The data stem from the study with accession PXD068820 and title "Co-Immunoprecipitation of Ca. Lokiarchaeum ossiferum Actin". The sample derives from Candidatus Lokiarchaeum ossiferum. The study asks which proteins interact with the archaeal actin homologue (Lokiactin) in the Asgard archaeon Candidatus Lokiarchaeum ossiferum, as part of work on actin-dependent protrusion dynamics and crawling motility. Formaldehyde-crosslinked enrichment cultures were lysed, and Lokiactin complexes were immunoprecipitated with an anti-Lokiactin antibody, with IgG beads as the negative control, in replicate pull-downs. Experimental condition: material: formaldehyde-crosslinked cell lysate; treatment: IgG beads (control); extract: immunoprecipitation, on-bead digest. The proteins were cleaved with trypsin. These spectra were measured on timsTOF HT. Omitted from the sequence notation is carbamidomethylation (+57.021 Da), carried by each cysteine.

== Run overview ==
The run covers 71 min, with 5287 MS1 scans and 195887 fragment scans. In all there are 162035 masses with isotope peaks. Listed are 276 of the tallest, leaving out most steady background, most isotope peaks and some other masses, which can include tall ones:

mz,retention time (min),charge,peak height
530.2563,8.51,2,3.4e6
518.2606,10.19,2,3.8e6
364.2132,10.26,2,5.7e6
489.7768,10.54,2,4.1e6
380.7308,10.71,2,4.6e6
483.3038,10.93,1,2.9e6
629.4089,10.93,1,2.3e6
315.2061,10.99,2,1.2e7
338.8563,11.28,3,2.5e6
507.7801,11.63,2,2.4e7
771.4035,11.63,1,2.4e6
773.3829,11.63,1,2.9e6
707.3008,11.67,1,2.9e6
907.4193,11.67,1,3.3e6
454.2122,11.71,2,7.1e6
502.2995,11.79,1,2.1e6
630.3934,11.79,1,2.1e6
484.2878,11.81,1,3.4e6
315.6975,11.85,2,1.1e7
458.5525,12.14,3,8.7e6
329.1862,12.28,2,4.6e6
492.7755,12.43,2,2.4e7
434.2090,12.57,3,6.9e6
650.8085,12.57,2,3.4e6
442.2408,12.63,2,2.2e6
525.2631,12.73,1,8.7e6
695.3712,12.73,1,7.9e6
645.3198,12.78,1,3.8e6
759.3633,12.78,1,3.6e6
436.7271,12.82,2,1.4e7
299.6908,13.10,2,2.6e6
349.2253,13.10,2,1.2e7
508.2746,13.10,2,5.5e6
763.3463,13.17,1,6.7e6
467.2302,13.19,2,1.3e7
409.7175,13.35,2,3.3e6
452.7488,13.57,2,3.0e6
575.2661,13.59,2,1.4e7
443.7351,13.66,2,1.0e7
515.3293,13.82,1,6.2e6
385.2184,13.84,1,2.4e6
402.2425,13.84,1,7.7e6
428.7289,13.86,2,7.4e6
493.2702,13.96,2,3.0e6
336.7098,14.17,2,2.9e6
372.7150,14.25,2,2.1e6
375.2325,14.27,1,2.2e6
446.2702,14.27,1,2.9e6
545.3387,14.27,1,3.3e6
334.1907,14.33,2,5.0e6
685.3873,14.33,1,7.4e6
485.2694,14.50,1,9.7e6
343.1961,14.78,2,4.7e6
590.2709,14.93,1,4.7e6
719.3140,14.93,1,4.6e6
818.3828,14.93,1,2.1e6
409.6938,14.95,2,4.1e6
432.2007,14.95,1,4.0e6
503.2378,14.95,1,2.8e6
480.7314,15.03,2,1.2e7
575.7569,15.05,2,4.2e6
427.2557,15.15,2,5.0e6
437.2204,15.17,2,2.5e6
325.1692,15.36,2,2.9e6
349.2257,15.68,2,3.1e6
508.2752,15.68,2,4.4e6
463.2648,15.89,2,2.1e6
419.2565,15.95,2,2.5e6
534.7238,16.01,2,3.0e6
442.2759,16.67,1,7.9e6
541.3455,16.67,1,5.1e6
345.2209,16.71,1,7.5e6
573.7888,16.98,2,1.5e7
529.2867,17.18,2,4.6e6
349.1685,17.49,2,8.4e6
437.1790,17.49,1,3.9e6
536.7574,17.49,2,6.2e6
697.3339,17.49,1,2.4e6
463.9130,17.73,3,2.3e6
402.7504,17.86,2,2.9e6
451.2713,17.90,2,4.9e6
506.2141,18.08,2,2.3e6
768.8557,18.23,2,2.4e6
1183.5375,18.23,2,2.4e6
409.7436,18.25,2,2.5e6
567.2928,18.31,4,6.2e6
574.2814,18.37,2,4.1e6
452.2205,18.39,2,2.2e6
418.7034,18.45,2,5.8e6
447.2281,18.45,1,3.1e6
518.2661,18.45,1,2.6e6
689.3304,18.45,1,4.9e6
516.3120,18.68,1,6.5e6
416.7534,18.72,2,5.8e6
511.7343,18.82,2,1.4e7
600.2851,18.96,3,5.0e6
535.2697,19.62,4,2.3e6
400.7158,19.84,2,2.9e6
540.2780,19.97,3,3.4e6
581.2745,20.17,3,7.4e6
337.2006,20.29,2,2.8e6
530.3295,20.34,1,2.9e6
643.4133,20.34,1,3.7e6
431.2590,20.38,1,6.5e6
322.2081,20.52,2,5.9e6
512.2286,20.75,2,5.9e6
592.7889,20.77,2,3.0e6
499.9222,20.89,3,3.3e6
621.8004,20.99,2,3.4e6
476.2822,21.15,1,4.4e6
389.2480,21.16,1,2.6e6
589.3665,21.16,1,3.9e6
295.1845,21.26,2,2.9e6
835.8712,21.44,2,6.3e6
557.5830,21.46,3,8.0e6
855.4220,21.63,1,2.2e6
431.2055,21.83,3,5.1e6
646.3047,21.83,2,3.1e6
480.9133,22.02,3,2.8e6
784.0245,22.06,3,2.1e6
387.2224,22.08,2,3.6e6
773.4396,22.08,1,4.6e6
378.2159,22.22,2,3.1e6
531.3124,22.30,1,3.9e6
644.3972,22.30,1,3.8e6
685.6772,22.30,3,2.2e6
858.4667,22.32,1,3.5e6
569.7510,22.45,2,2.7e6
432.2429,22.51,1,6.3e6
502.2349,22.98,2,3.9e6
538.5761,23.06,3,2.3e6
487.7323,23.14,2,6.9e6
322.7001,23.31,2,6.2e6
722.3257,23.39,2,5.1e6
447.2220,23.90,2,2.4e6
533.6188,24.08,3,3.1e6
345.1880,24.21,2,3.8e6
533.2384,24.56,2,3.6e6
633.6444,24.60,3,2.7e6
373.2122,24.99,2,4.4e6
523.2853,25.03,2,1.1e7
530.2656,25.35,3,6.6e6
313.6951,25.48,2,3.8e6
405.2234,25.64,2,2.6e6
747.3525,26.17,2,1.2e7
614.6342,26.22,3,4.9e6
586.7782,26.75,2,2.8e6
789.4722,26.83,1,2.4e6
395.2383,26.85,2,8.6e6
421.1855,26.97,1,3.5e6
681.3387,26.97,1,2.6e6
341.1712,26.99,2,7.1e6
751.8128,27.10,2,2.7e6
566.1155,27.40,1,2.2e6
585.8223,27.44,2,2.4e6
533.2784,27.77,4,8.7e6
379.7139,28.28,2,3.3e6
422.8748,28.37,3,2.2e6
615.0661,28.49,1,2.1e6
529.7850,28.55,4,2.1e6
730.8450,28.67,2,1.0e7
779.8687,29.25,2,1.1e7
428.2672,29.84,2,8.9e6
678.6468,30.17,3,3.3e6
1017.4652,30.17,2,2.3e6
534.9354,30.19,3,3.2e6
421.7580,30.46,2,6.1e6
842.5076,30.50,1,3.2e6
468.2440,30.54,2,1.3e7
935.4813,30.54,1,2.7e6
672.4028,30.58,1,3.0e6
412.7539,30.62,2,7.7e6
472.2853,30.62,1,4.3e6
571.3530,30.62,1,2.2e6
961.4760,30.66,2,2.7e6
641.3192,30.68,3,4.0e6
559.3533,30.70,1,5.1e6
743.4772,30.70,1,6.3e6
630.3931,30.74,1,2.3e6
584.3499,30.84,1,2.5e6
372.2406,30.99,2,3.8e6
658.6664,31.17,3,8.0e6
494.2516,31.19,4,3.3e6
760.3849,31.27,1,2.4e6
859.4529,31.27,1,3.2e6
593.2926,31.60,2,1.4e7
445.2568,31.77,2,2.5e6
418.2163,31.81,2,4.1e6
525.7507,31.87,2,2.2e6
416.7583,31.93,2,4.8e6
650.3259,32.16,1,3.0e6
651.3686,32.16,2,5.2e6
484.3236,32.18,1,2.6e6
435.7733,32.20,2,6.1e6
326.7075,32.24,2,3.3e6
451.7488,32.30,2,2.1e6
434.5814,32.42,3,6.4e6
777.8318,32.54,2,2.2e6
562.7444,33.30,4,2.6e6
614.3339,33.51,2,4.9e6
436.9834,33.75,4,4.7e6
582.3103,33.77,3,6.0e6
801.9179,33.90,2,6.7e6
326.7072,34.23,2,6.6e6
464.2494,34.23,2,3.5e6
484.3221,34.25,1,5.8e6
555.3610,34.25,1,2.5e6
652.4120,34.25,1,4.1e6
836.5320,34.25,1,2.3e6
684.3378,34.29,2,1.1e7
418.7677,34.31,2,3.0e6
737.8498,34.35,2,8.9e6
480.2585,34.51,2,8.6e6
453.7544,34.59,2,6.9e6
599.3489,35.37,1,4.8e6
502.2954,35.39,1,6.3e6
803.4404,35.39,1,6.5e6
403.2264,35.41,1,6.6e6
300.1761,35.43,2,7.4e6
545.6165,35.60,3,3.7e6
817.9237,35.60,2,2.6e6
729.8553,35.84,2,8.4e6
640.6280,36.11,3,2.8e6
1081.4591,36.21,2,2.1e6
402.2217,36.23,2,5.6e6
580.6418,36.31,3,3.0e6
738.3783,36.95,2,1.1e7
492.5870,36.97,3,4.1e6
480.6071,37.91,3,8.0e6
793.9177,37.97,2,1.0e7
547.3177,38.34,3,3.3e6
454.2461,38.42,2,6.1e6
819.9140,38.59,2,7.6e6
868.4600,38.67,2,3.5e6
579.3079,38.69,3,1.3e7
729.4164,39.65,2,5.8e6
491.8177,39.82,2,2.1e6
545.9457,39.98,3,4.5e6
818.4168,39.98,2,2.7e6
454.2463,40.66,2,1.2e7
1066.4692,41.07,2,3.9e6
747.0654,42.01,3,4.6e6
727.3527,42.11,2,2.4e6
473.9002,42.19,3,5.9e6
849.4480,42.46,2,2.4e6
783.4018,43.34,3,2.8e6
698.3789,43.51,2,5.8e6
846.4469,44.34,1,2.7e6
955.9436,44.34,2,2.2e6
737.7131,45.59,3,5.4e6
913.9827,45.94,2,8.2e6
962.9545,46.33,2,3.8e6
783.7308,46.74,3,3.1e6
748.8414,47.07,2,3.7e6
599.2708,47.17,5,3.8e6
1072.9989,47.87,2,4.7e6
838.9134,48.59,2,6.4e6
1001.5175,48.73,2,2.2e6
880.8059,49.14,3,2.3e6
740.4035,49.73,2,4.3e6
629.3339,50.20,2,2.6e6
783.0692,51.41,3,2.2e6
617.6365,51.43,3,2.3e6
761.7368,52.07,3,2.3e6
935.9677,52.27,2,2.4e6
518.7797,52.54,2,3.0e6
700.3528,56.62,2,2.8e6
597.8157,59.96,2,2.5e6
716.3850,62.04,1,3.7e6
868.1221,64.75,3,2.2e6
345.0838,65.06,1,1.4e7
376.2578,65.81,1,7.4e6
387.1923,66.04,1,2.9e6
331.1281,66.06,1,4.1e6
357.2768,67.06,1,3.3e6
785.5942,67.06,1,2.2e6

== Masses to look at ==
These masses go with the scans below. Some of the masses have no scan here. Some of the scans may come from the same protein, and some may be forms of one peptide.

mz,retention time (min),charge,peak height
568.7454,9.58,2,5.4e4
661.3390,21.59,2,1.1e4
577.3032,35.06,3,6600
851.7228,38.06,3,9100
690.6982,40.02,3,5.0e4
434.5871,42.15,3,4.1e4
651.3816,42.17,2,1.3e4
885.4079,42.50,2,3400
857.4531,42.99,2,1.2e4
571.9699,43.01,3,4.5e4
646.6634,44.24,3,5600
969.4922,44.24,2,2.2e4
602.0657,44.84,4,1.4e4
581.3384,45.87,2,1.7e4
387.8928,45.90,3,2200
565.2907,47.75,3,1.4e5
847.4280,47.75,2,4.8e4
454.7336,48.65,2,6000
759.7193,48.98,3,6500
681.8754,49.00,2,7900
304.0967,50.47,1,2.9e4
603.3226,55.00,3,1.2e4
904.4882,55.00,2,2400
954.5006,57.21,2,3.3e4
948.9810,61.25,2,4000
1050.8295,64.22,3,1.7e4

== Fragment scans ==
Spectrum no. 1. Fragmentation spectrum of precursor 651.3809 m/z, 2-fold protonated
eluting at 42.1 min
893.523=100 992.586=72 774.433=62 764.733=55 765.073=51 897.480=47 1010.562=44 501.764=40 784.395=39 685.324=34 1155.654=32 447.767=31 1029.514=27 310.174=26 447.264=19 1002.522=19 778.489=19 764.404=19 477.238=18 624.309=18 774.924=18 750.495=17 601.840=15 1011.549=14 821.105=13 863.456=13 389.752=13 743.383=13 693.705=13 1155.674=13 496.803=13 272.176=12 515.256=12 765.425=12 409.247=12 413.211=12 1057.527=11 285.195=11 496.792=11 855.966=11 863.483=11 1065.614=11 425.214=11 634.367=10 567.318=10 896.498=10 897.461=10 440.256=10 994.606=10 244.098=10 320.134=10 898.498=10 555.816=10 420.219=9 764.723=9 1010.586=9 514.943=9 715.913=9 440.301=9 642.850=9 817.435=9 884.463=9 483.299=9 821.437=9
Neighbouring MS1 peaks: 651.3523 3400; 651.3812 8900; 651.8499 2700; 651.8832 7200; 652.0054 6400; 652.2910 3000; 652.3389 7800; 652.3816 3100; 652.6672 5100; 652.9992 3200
Leading candidate: GLRIPIQDVYK
ID confidence: firm
Peaks accounted for: b8 at 893.523 | b9 at 992.586 | b10 at 1155.654 | y2 at 310.174 | b8 2+ at 447.264 | b7 at 778.489 | b7 2+ at 389.752 | b9 2+ at 496.803 | y6 at 765.425 | y3 at 409.247 | b4 at 440.301

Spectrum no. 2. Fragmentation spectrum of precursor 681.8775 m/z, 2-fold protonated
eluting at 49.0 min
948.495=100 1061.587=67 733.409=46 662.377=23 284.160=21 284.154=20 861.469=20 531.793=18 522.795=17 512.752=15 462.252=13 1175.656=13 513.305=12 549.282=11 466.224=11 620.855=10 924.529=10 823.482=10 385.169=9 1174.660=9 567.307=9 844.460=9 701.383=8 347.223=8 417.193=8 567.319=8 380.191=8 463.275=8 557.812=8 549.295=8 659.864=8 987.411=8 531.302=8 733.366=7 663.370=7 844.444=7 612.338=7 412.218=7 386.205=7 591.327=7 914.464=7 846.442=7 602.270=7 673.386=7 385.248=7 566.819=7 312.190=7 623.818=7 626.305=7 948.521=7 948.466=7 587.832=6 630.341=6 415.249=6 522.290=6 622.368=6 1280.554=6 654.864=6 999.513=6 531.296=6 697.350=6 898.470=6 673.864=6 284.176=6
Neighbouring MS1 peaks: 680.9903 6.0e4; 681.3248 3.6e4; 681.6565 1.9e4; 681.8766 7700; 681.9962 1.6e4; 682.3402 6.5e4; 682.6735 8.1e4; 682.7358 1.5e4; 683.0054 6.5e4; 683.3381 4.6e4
Leading candidate: STILSQALSDSIK
ID confidence: firm
Peaks accounted for: y9 at 948.495 | y10 at 1061.587 | y7 at 733.409 | y6 at 662.377 | b3-H2O at 284.160 | y8 at 861.469 | y4 at 462.252 | y11 iso1 at 1175.656 | y5 at 549.282 | y11 at 1174.660 | b7 at 701.383 | y3 at 347.223 | y8-NH3 at 844.444 | b6-H2O at 612.338 | a7 at 673.386 | y11 2+ at 587.832 | b6 at 630.341 | b4 at 415.249 | y10-H2O 2+ at 522.290 | b10-NH3 at 999.513 | y10 2+ at 531.296

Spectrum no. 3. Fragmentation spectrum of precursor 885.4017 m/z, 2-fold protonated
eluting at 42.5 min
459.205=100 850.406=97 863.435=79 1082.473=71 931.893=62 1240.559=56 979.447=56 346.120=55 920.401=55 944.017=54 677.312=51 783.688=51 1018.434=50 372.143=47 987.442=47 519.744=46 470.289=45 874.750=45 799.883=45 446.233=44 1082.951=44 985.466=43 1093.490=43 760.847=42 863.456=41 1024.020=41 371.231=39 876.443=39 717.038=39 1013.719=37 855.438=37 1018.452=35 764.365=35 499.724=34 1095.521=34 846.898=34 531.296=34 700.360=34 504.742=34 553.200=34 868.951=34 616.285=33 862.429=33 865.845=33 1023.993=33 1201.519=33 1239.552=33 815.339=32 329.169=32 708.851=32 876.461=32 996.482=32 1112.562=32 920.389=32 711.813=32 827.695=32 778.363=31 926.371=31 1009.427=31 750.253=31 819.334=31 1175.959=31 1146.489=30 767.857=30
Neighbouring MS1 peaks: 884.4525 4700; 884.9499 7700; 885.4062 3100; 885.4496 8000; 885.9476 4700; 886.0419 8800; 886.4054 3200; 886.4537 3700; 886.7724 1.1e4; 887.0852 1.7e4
Leading candidate: SEEIAFNESFASGEPR
ID confidence: good
Peaks accounted for: b4 at 459.205 | y8 at 850.406 | y11 at 1240.559 | y9 at 979.447 | b3 at 346.120 | b8 at 920.401 | b6 at 677.312 | y10 at 1093.490

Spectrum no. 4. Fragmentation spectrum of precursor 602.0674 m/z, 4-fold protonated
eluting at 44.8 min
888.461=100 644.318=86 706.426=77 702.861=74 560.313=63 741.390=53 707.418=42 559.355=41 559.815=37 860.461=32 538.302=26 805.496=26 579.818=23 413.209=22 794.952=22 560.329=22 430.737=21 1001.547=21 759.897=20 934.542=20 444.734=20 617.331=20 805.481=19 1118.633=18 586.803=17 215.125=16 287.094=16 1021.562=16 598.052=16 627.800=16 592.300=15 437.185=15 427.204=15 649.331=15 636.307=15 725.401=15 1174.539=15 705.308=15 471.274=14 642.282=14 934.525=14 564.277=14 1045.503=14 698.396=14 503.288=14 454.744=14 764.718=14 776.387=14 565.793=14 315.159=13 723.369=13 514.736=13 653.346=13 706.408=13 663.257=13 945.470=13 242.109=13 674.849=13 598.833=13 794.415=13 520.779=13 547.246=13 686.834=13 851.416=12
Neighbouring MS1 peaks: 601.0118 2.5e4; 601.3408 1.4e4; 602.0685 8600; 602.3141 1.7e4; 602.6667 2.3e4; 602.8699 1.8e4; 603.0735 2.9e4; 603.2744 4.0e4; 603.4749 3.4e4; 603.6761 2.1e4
Leading candidate: LEGRPSTFIGNDPSEVFGNIKK
ID confidence: firm
Peaks accounted for: b8 at 888.461 | b12 2+ at 644.318 | y6 at 706.426 | y13 2+ at 702.861 | b7 at 741.390 | y5 at 559.355 | y10 2+ at 559.815 | a8 at 860.461 | y7 at 805.496 | b9 at 1001.547 | y8 at 934.542 | b8 2+ at 444.734 | y11 2+ at 617.331 | y10 at 1118.633 | b11 2+ at 586.803 | y9 at 1021.562 | y21 3+ at 764.718 | b7-H2O at 723.369 | b10-H2O 2+ at 520.779

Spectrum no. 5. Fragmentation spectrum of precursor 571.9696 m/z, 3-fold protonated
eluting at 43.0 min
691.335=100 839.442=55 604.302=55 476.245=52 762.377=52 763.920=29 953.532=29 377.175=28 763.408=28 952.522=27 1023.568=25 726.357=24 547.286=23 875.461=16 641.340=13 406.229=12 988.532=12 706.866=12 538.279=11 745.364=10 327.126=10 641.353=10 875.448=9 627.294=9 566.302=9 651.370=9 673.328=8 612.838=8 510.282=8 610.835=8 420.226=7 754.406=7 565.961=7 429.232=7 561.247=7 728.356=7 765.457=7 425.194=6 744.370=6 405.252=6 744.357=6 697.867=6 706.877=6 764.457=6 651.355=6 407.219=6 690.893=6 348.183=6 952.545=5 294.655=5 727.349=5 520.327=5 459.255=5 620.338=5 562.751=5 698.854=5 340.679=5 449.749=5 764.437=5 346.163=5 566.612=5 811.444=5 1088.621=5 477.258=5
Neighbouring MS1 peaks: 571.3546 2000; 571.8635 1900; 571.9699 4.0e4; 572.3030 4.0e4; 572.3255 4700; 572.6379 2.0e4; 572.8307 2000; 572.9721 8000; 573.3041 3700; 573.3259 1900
Leading candidate: STLMGHVLIASGAVSDR
ID confidence: firm
Peaks accounted for: y7 at 691.335 | b8 at 839.442 | y6 at 604.302 | y4 at 476.245 | y8 at 762.377 | b9 iso1 at 953.532 | y3 at 377.175 | y15 2+ at 763.408 | b9 at 952.522 | b10 at 1023.568 | b7 at 726.357 | y5 at 547.286 | y9 at 875.461 | y10 at 988.532 | y14 2+ at 706.866 | y13 2+ at 641.353 | b6 at 627.294 | precursor-NH3 3+ at 566.302 | y7-H2O at 673.328 | y12 2+ at 612.838 | b13-H2O 2+ at 610.835 | b8 2+ at 420.226 | y15-H2O 2+ at 754.406 | precursor-H2O 3+ at 565.961 | y9-H2O 2+ at 429.232 | internal-MGHV at 425.194 | y8-H2O at 744.370 | y14-H2O 2+ at 697.867 | a8 at 811.444

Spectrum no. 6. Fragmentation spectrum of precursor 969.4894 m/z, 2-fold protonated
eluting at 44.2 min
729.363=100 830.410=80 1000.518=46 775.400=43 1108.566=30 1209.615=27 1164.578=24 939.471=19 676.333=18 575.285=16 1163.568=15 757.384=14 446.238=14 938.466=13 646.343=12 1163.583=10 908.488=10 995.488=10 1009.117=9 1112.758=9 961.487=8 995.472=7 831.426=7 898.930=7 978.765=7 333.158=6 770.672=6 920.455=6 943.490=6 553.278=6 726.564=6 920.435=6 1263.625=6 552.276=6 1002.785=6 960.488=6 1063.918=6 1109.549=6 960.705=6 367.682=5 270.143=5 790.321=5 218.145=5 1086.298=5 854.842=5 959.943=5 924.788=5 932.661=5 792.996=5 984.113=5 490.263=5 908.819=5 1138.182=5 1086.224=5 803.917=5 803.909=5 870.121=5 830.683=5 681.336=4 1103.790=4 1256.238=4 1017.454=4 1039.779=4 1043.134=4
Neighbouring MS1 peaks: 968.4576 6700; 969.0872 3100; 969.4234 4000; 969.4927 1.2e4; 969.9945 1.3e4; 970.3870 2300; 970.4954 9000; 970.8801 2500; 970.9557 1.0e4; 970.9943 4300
Leading candidate: FGQIETVYGITPGGGGTQR
ID confidence: firm
Peaks accounted for: y8 at 729.363 | y9 at 830.410 | y11 at 1000.518 | b7 at 775.400 | b10 at 1108.566 | b11 at 1209.615 | b6 at 676.333 | b5 at 575.285 | b7-H2O at 757.384 | b4 at 446.238 | b8 at 938.466 | y12 at 1163.583 | b9 at 995.488 | b3 at 333.158 | b8-H2O at 920.455 | y10 at 943.490 | precursor-H2O 2+ at 960.488

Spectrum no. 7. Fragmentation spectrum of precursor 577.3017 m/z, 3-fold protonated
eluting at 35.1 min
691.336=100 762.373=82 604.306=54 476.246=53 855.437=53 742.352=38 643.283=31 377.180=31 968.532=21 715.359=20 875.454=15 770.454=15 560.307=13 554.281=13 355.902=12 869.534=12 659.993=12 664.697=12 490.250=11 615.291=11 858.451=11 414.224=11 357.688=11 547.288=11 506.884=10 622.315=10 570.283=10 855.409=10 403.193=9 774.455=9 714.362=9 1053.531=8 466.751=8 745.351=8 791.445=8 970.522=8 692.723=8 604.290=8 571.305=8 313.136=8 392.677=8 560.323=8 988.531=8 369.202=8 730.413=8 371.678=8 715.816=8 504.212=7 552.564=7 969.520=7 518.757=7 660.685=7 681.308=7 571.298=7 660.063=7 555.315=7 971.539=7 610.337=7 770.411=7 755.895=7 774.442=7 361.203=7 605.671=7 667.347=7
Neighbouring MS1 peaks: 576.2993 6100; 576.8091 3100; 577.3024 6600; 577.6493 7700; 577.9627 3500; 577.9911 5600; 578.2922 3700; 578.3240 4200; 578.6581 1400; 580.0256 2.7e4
Compared with scan 5, this peptide measures about 16.00 Da heavier. Recurring here: that scan's y3, y4, y5, y6, y7, y8, y9 and y10. Shifted by that mass: that scan's b6 to 643.283, b7 to 742.352, b8 to 855.437, b9 to 968.532.
Leading candidate: STLM[+15.9949]GHVLIASGAVSDR
ID confidence: firm
Peaks accounted for: y7 at 691.336 | y8 at 762.373 | y6 at 604.306 | y4 at 476.246 | b8 at 855.437 | b7 at 742.352 | b6 at 643.283 | y3 at 377.180 | b9 at 968.532 | y9 at 875.454 | a6 at 615.291 | y5 at 547.288 | a7 at 714.362 | y8-NH3 at 745.351 | b8-CH4SO at 791.445 | y10-H2O at 970.522 | b6-H2O 2+ at 313.136 | y10 at 988.531 | b7 2+ at 371.678 | precursor-H2O 3+ at 571.298

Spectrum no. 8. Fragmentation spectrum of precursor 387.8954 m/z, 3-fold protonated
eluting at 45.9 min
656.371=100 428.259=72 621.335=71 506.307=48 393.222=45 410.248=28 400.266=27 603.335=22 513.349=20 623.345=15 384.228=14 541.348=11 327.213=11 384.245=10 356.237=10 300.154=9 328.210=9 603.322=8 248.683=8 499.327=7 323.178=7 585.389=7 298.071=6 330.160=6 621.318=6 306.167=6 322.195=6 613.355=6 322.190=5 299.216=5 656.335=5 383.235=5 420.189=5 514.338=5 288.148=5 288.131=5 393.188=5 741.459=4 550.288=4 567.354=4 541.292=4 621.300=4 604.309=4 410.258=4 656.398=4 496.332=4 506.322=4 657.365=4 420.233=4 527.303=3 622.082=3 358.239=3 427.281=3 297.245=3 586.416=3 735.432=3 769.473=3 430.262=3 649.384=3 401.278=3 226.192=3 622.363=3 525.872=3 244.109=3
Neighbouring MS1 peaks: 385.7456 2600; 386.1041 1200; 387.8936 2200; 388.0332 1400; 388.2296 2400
Leading candidate: RGITIDLAFR
ID confidence: firm
Peaks accounted for: b6 at 656.371 | b4 at 428.259 | y5 at 621.335 | y4 at 506.307 | y3 at 393.222 | b4-H2O at 410.248 | a4 at 400.266 | a5 at 513.349 | b5 at 541.348 | b3 at 327.213 | internal-DLA at 300.154 | y5-H2O at 603.322 | y2 at 322.190 | a3 at 299.216 | y5-NH3 at 604.309

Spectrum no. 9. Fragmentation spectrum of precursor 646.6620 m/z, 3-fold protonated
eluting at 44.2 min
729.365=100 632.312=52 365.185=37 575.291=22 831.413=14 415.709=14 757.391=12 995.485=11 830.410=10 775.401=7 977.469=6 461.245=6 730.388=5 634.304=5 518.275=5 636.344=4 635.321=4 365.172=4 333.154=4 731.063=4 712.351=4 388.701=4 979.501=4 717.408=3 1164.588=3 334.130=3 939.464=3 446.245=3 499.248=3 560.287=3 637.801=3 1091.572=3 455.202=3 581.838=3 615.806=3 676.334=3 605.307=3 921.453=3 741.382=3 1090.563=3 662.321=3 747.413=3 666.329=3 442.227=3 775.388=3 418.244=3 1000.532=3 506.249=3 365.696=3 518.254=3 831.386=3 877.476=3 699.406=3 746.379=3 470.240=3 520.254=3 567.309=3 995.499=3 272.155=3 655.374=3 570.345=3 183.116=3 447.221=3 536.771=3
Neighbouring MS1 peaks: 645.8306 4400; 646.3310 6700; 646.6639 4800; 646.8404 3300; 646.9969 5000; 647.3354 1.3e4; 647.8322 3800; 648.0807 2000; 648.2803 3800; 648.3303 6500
Same neutral mass as scan 6, at another charge and at about the same time. Recurring here: scan 6's b4, b5, b6, b7, b9, y8, y9 and y11.
Leading candidate: FGQIETVYGITPGGGGTQR
ID confidence: firm
Peaks accounted for: y8 at 729.365 | y7 at 632.312 | y8 2+ at 365.185 | b5 at 575.291 | y9 2+ at 415.709 | b7-H2O at 757.391 | b9 at 995.485 | y9 at 830.410 | b7 at 775.401 | b9-H2O at 977.469 | y4 at 461.245 | y5 at 518.275 | b3 at 333.154 | y8-NH3 at 712.351 | b4 at 446.245 | b10-H2O iso1 at 1091.572 | b6 at 676.334 | b8-NH3 at 921.453 | b10-H2O at 1090.563 | a4 at 418.244 | y11 at 1000.532

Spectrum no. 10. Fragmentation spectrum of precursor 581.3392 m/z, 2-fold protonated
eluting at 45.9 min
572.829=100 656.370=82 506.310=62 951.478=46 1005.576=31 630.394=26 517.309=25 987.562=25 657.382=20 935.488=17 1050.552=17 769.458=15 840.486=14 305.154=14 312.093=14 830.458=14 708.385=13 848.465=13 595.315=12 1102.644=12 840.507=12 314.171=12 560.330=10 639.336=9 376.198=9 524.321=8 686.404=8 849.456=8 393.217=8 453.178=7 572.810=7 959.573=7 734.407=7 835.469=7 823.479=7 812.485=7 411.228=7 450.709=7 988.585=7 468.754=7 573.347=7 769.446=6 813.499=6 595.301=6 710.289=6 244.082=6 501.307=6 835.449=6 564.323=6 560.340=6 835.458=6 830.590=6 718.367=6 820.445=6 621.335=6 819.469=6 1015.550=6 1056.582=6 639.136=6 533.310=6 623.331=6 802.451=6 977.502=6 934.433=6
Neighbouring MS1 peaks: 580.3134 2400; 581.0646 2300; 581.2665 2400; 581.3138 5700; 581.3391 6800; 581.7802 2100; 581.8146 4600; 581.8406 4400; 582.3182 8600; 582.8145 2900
Same neutral mass as scan 8, at another charge and at about the same time. The peaks in common include scan 8's b6, y3, y4 and y5.
Leading candidate: RGITIDLAFR
ID confidence: firm
Peaks accounted for: precursor-NH3 2+ at 572.829 | b6 at 656.370 | y4 at 506.310 | y9 at 1005.576 | b9 at 987.562 | b7 at 769.458 | b8 at 840.486 | b6-NH3 at 639.336 | y3-NH3 at 376.198 | b5-NH3 at 524.321 | y3 at 393.217 | a9 at 959.573 | y6 at 734.407 | y7 at 835.469 | b8-NH3 at 823.479 | b4-NH3 at 411.228 | y5 at 621.335

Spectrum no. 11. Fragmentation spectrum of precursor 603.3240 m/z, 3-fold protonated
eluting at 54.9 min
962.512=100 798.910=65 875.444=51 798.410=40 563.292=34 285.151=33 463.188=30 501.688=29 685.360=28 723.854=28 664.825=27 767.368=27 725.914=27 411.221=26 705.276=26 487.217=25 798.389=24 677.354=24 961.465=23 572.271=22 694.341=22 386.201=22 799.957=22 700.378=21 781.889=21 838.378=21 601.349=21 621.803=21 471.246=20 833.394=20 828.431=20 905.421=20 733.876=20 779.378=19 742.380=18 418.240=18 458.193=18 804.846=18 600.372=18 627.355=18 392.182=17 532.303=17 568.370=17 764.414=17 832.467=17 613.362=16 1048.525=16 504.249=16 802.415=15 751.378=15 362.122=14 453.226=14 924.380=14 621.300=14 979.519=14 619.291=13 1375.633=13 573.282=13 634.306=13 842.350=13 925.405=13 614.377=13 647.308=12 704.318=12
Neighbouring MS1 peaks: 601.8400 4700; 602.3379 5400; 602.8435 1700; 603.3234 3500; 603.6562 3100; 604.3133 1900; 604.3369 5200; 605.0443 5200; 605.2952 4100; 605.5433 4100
Leading candidate: VILEIDYPTHFYIGK
ID confidence: firm
Peaks accounted for: y8 at 962.512 | y13 2+ iso1 at 798.910 | y13 2+ at 798.410 | y9 2+ at 563.292 | y11 2+ at 677.354 | y5 at 627.355 | b5 at 568.370 | y6 at 764.414

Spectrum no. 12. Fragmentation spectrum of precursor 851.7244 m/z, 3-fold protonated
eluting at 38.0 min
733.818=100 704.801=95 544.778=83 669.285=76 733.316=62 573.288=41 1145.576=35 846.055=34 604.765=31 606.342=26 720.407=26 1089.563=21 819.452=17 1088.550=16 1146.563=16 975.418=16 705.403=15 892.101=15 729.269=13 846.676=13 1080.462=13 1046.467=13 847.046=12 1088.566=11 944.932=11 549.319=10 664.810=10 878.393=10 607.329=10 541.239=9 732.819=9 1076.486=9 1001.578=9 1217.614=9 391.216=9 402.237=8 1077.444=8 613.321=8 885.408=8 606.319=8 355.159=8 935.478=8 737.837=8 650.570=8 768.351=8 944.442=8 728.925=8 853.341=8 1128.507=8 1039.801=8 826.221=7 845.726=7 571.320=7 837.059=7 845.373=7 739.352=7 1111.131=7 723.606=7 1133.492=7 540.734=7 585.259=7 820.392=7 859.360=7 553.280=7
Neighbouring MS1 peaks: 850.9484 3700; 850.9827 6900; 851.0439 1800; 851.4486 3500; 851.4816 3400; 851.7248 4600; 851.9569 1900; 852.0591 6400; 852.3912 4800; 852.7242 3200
Leading candidate: SIEMHHE[+14.0157]AMQEAGPGDNVGFNIR
ID confidence: tentative
Not ruled out: SIE[+14.0157]MHHEAMQEAGPGDNVGFNIR, tentative
The peaks do not settle the modification site.
Peaks accounted for (first sequence): b13 2+ iso1 at 733.818 | b12 2+ at 704.801 | y10 2+ at 544.778 | b11 2+ at 669.285 | b13 2+ at 733.316 | y11 2+ at 573.288 | y11 at 1145.576 | precursor-NH3 3+ at 846.055 | b10 2+ at 604.765 | y5 at 606.342 | y10 iso1 at 1089.563 | y7 at 819.452 | y10 at 1088.550 | y6 at 705.403 | b9 at 1080.462 | y4 at 549.319 | y13-NH3 2+ at 664.810 | b7 at 878.393 | b9 2+ iso1 at 541.239 | b20 2+ at 1076.486 | precursor-H2O 3+ at 845.726 | b21 2+ at 1133.492 | b9 2+ at 540.734 | b16-NH3 2+ at 859.360

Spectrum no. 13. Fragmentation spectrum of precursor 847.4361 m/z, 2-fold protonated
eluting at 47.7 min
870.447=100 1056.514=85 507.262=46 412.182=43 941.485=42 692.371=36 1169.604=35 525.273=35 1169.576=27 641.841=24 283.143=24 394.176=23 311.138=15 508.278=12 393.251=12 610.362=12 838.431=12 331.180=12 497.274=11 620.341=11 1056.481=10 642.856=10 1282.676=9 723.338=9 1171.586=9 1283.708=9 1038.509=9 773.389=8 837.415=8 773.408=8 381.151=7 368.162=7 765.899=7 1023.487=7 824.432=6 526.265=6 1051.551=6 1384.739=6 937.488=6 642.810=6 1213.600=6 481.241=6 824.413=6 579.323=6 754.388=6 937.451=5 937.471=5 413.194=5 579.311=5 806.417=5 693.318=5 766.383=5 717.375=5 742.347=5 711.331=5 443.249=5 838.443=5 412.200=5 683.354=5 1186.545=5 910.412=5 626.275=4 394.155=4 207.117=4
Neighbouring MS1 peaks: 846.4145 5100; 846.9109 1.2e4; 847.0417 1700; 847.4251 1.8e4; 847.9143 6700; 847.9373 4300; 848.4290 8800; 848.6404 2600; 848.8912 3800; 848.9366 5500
Leading candidate: YFTIIDAPGHADFVK
ID confidence: firm
Peaks accounted for: y8 at 870.447 | y10 at 1056.514 | b4-H2O at 507.262 | b3 at 412.182 | y9 at 941.485 | y13 2+ at 692.371 | y11 at 1169.604 | b4 at 525.273 | y12 2+ at 641.841 | a2 at 283.143 | b3-H2O at 394.176 | b2 at 311.138 | y4 at 508.278 | y3 at 393.251 | precursor-H2O 2+ at 838.431 | a4 at 497.274 | b5-H2O at 620.341 | y12 at 1282.676 | y10-H2O at 1038.509 | y7 at 773.389 | internal-GHAD at 381.151 | y14 2+ at 765.899 | b7 at 824.413 | y5 at 579.311 | b7-H2O at 806.417 | internal-TIID at 443.249 | y13-H2O 2+ at 683.354

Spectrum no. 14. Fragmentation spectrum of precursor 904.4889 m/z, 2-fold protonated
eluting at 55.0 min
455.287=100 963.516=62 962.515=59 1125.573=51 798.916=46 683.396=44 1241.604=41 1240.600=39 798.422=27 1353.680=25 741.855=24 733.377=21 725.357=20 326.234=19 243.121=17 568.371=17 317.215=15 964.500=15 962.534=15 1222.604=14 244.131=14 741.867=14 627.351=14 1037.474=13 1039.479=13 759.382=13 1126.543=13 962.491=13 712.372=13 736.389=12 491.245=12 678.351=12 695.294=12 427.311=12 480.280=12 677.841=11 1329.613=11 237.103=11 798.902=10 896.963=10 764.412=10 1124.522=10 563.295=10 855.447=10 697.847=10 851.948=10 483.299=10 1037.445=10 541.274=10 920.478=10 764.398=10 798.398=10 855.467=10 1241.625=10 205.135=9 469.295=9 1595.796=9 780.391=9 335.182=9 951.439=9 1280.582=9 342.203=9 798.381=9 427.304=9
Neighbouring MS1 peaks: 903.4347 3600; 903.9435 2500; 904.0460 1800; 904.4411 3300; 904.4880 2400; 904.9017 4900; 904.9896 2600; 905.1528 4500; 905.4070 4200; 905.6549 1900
Same neutral mass as scan 11, at another charge and at about the same time. Shared peaks include that scan's b5, y5, y6, y8, y9 2+ and y13 2+.
Leading candidate: VILEIDYPTHFYIGK
ID confidence: firm
Peaks accounted for: b4 at 455.287 | y8 iso1 at 963.516 | y8 at 962.515 | y9 at 1125.573 | b6 at 683.396 | y10 iso1 at 1241.604 | y10 at 1240.600 | y11 at 1353.680 | b5 at 568.371 | y3 at 317.215 | y10-H2O at 1222.604 | y12 2+ at 741.867 | y5 at 627.351 | internal-PTHFYI at 759.382 | y4 at 480.280 | y13 2+ iso1 at 798.902 | y6 at 764.412 | y9 2+ at 563.295 | y13 2+ at 798.398 | y13 at 1595.796

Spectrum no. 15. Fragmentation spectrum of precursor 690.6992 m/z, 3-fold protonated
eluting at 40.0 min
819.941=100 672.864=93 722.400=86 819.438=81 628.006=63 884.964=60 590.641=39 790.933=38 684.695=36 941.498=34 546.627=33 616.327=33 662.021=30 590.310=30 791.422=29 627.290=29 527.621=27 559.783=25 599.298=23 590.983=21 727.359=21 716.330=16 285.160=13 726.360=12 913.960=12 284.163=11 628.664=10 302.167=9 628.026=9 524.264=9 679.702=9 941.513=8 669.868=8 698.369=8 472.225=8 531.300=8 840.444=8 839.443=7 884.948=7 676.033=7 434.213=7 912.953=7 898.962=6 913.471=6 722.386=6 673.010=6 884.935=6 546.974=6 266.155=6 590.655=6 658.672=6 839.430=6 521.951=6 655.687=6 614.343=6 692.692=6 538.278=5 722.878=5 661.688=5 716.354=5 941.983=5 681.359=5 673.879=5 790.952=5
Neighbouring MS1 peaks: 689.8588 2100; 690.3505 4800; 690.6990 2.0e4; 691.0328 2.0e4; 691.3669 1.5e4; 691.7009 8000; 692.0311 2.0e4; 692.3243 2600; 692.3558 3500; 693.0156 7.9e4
Against scan 5, the neutral mass is about 356.19 Da heavier. Recurring here: that scan's b6, b7 and b8. Moved by the same mass, divided by the ion's charge: that scan's y12 2+ to 790.933 (y15 2+ here), y13 2+ to 819.438 (y16 2+ here), y14 2+ to 884.964 (y17 2+ here), y15 2+ to 941.498 (y18 2+ here).
Leading candidate: STLMGHVLIASGAVSDREAR
ID confidence: firm
Peaks accounted for: y16 2+ iso1 at 819.941 | y13 2+ at 672.864 | y14 2+ at 722.400 | y16 2+ at 819.438 | y18 3+ at 628.006 | y17 2+ at 884.964 | y17 3+ iso1 at 590.641 | y15 2+ at 790.933 | precursor-H2O 3+ at 684.695 | y18 2+ at 941.498 | y12 2+ at 616.327 | y17 3+ at 590.310 | b6 at 627.290 | y11 2+ at 559.783 | a6 at 599.298 | y6-NH3 at 716.330 | b7 at 726.360 | b3-H2O at 284.163 | b3 at 302.167 | y10 2+ at 524.264 | a7 at 698.369 | b5-H2O at 472.225 | y4 at 531.300 | b8 iso1 at 840.444 | b8 at 839.443 | b18 2+ at 912.953 | y4 2+ at 266.155 | y19 3+ at 661.688

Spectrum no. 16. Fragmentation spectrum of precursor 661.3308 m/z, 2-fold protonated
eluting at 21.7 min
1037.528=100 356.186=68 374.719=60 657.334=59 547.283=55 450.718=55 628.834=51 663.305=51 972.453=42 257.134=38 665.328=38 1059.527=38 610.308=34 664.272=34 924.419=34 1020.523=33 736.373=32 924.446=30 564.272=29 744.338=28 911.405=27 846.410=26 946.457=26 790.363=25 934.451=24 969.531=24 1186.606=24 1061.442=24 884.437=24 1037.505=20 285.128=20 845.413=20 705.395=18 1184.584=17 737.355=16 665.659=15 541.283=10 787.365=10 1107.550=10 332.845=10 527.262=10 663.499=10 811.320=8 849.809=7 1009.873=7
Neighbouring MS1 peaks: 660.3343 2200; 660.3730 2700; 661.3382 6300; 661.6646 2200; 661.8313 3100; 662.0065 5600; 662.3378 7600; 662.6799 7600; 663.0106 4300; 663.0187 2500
Leading candidate: HFLSTATTSNSR
ID confidence: firm
Peaks accounted for: y10 at 1037.528 | b6 at 657.334 | y6 at 665.328 | y9 at 924.446 | y5 at 564.272 | b9 at 946.457 | y11 at 1184.584

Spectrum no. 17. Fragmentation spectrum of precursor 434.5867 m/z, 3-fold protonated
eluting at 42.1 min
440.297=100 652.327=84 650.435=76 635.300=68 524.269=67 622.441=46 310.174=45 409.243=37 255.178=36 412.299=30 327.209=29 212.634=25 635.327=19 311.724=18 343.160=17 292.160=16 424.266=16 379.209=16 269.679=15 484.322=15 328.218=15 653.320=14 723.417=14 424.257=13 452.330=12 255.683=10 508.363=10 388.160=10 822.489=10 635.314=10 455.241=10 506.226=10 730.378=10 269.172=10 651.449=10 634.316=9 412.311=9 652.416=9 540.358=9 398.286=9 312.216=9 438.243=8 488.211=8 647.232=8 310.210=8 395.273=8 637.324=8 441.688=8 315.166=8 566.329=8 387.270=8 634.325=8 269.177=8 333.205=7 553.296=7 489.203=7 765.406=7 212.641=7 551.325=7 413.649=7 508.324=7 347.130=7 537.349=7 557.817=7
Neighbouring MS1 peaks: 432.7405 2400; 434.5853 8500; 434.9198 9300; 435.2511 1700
The same neutral mass as scan 1, in a different charge state and at about the same time. The peaks in common include that scan's b4, y2 and y3.
Leading candidate: GLRIPIQDVYK
ID confidence: firm
Peaks accounted for: b4 at 440.297 | y5 at 652.327 | b6 at 650.435 | y5-NH3 at 635.300 | y4 at 524.269 | a6 at 622.441 | y2 at 310.174 | y3 at 409.243 | a4 at 412.299 | b3 at 327.209 | internal-QDV at 343.160 | internal-QDVY at 506.226 | y5-H2O at 634.316 | y9 2+ at 566.329 | b5 2+ at 269.177 | internal-PIQDV at 553.296 | y6 at 765.406 | b5 at 537.349 | y9-NH3 2+ at 557.817

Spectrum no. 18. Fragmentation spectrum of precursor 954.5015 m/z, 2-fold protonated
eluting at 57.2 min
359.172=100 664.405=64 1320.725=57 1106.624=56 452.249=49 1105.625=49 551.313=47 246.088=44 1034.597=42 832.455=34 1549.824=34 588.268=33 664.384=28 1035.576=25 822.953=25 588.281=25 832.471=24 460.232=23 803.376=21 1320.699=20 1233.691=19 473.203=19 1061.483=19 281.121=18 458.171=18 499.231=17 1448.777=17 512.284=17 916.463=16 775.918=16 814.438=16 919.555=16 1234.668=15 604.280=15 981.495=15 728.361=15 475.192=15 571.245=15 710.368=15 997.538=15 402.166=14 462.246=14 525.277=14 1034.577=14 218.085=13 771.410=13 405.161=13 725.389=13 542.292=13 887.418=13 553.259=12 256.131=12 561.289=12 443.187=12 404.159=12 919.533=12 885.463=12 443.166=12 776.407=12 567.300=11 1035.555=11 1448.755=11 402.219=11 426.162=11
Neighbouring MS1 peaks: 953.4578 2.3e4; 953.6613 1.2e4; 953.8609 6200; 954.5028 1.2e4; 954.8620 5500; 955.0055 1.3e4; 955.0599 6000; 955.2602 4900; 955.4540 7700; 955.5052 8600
Leading candidate: NMITGASQADAAILVFSAK
ID confidence: firm
Peaks accounted for: b3 at 359.172 | y6 at 664.405 | y13 at 1320.725 | y11 iso1 at 1106.624 | y4 at 452.249 | y11 at 1105.625 | y5 at 551.313 | b2 at 246.088 | y10 at 1034.597 | y16 at 1549.824 | y17-H2O 2+ at 822.953 | b6 at 588.281 | b8 at 803.376 | y12 at 1233.691 | b5-H2O at 499.231 | y15 at 1448.777 | y9 at 919.555 | b6-NH3 at 571.245

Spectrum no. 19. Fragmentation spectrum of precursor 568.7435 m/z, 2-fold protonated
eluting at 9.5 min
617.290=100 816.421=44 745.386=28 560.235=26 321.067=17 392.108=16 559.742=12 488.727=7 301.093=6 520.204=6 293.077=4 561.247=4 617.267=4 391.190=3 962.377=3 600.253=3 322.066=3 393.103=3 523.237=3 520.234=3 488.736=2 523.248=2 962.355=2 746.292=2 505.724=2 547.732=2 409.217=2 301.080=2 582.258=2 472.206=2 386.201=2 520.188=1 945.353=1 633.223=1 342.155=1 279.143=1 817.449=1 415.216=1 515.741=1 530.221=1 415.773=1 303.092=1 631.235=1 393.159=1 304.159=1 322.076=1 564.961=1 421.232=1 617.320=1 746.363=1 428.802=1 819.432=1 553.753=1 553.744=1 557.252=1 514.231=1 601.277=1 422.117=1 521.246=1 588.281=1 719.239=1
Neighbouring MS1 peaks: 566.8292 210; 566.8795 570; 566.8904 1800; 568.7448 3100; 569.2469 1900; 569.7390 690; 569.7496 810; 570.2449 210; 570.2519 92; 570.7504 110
Leading candidate: EM[+15.9949]KDPETDR
ID confidence: fair
Peaks accounted for: y5 at 617.290 | precursor-NH3 2+ at 560.235 | precursor-H2O 2+ at 559.742 | b4 at 520.204 | b5 at 617.267 | y3 at 391.190 | b8 at 962.377 | y5-NH3 at 600.253 | y4 at 520.234 | b6 at 746.292 | b8-NH3 at 945.353

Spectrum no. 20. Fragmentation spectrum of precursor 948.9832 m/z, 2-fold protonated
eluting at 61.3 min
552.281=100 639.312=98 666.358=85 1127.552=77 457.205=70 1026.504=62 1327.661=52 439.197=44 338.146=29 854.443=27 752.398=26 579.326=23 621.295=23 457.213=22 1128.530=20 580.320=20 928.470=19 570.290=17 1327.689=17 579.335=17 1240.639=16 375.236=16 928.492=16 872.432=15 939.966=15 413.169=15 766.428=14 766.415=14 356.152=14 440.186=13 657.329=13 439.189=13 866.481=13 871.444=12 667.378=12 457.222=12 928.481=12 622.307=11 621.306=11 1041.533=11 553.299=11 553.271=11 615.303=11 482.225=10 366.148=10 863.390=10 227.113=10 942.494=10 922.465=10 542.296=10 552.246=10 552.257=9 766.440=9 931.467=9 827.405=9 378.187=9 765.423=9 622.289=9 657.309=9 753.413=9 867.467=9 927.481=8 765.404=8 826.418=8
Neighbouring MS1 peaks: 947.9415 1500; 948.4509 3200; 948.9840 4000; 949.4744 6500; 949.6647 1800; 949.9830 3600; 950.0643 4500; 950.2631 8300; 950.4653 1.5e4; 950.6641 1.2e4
Leading candidate: DINGGISLNINFSQNYK
ID confidence: tentative
Not ruled out: DINGGSILNINFSQNYK, speculative
Two adjacent residues could be the other way round.
Peaks accounted for (first sequence): y4 at 552.281 | y5 at 639.312 | y9 at 1127.552 | b5 at 457.205 | y11 at 1327.661 | b5-H2O at 439.197 | b8-H2O at 752.398 | y5-H2O at 621.295 | b6 at 570.290 | y10 at 1240.639 | precursor-H2O 2+ at 939.966 | b7 at 657.329 | b6-NH3 at 553.271 | a6 at 542.296 | y5-NH3 at 622.289 | y15-NH3 2+ at 826.418

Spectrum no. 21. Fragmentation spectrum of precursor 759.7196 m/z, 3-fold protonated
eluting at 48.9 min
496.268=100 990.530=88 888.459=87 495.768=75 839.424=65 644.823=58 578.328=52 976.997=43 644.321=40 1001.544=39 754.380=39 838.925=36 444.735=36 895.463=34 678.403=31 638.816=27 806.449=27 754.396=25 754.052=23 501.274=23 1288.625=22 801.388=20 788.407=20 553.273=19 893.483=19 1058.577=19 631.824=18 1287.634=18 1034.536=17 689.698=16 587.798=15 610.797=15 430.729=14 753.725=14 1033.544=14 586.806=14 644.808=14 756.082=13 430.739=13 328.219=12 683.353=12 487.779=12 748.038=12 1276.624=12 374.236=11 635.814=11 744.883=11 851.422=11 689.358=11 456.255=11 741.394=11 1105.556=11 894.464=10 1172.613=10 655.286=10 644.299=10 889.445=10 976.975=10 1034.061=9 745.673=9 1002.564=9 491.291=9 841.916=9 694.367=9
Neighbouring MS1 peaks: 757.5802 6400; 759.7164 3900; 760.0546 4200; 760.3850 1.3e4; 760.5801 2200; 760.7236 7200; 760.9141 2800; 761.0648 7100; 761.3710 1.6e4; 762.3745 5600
Against scan 4, the neutral mass is about 128.10 Da lighter. Shared peaks include that scan's b7, b8, b8 2+, b9, b11 2+ and b12 2+. Moved by the same mass, divided by the ion's charge: scan 4's y6 to 578.328 (y5 here), y8 to 806.449 (y7 here), y10 to 990.530 (y9 here), y10 2+ to 495.768 (y9 2+ here), y11 2+ to 553.273 (y10 2+ here).
Leading candidate: LEGRPSTFIGNDPSEVFGNIK
ID confidence: firm
Peaks accounted for: y9 at 990.530 | b8 at 888.459 | y9 2+ at 495.768 | b12 2+ iso1 at 644.823 | y5 at 578.328 | b12 2+ at 644.321 | b9 at 1001.544 | precursor-NH3 3+ iso1 at 754.380 | b8 2+ at 444.735 | y12 2+ at 638.816 | y7 at 806.449 | precursor-NH3 3+ at 754.052 | b9 2+ at 501.274 | y10 2+ at 553.273 | y8 at 893.483 | b10 at 1058.577 | b12 at 1287.634 | precursor-H2O 3+ at 753.725 | b11 2+ at 586.806 | y12 at 1276.624 | y3 at 374.236 | b12-NH3 2+ at 635.814 | b4 at 456.255 | b7 at 741.394 | y10 at 1105.556 | b11 at 1172.613 | b16-NH3 2+ at 841.916

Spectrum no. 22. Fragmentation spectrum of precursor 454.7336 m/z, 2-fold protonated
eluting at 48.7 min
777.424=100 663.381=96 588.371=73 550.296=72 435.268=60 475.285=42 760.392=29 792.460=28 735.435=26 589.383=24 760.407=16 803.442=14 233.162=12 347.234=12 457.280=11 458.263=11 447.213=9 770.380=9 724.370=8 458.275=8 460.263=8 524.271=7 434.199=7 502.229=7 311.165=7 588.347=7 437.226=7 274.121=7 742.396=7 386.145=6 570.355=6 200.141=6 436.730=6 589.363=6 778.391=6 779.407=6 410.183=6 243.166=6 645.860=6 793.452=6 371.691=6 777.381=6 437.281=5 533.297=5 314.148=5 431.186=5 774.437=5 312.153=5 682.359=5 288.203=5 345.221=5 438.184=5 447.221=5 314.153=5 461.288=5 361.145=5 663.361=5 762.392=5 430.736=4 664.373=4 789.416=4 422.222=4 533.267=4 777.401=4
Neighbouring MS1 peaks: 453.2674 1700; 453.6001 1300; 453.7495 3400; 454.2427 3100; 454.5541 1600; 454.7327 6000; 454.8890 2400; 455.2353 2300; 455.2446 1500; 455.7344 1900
Leading candidate: MNLDFLR
ID confidence: firm
Peaks accounted for: y6 at 777.424 | y5 at 663.381 | y4 at 550.296 | y3 at 435.268 | y6-NH3 at 760.392 | y2 at 288.203 | y4-NH3 at 533.267

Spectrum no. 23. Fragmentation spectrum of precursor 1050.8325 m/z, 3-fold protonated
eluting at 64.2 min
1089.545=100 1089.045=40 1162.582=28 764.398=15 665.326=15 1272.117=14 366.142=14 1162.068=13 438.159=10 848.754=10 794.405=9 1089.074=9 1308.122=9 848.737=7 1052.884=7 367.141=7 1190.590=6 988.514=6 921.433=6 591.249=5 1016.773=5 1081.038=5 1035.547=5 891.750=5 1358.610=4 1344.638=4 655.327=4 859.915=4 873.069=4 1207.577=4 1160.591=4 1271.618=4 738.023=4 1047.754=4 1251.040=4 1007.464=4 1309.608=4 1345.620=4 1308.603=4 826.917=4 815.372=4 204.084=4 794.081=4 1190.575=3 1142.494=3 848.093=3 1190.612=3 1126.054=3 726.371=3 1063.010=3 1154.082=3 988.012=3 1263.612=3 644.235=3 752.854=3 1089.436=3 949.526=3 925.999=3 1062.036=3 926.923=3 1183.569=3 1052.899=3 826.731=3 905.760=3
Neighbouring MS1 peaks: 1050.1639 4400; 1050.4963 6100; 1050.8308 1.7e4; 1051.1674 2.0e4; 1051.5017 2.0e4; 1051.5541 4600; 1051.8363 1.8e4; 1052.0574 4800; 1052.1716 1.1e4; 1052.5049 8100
Leading candidate: no peptide assigned

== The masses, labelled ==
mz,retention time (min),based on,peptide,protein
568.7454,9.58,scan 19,EM[+15.9949]KDPETDR (uncertain),"Uncharacterized protein (A0ABY6HXW5), if the peptide is right"
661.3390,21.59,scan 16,HFLSTATTSNSR,Uncharacterized protein (A0ABY6HXW5)
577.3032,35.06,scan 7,STLM[+15.9949]GHVLIASGAVSDR,tuf
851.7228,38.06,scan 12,SIEMHHE[+14.0157]AMQEAGPGDNVGFNIR (site uncertain),tuf
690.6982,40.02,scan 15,STLMGHVLIASGAVSDREAR,tuf
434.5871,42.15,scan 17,GLRIPIQDVYK,tuf
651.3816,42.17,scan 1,GLRIPIQDVYK,tuf
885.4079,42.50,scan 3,SEEIAFNESFASGEPR,3-hydroxypropionyl-coenzyme A dehydratase (A0ABY6HRF2)
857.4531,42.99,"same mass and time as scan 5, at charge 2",STLMGHVLIASGAVSDR,tuf
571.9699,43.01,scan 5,STLMGHVLIASGAVSDR,tuf
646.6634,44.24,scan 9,FGQIETVYGITPGGGGTQR,3-hydroxypropionyl-coenzyme A dehydratase (A0ABY6HRF2)
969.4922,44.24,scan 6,FGQIETVYGITPGGGGTQR,3-hydroxypropionyl-coenzyme A dehydratase (A0ABY6HRF2)
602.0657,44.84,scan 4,LEGRPSTFIGNDPSEVFGNIKK,Transcription regulator TrmB N-terminal domain-containing protein (A0ABY6HVX3)
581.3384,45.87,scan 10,RGITIDLAFR,tuf
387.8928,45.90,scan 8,RGITIDLAFR,tuf
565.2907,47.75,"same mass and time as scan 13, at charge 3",YFTIIDAPGHADFVK,tuf
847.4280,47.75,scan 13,YFTIIDAPGHADFVK,tuf
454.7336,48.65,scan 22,MNLDFLR,Transcription regulator TrmB N-terminal domain-containing protein (A0ABY6HVX3)
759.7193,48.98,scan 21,LEGRPSTFIGNDPSEVFGNIK,Transcription regulator TrmB N-terminal domain-containing protein (A0ABY6HVX3)
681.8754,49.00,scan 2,STILSQALSDSIK,BAR domain-containing protein (A0ABY6HQ20)
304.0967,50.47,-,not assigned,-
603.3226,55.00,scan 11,VILEIDYPTHFYIGK,Lsm C-terminal domain-containing protein (A0ABY6HQV7)
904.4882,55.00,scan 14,VILEIDYPTHFYIGK,Lsm C-terminal domain-containing protein (A0ABY6HQV7)
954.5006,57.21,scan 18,NMITGASQADAAILVFSAK,tuf
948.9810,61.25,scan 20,DINGGISLNINFSQNYK (only a guess),-
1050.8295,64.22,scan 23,not assigned,-

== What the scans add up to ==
- Scans 1, 5, 7, 8, 10, 12, 13, 15, 17 and 18: 7 peptides of Elongation factor 1-alpha (tuf, A0ABY6HQ50). These scans cover residues 21-40, 69-78, 86-119, 234-244 and 280-302 of its 443 residues.
- Scans 3, 6 and 9: 2 peptides of 3-hydroxypropionyl-coenzyme A dehydratase (NEF87_002373, A0ABY6HRF2). These scans cover residues 131-149 and 228-243 of its 271 residues.
- Scans 4, 21 and 22: 3 peptides of Transcription regulator TrmB N-terminal domain-containing protein (NEF87_003778, A0ABY6HVX3). These scans cover residues 71-92 and 164-170 of its 262 residues.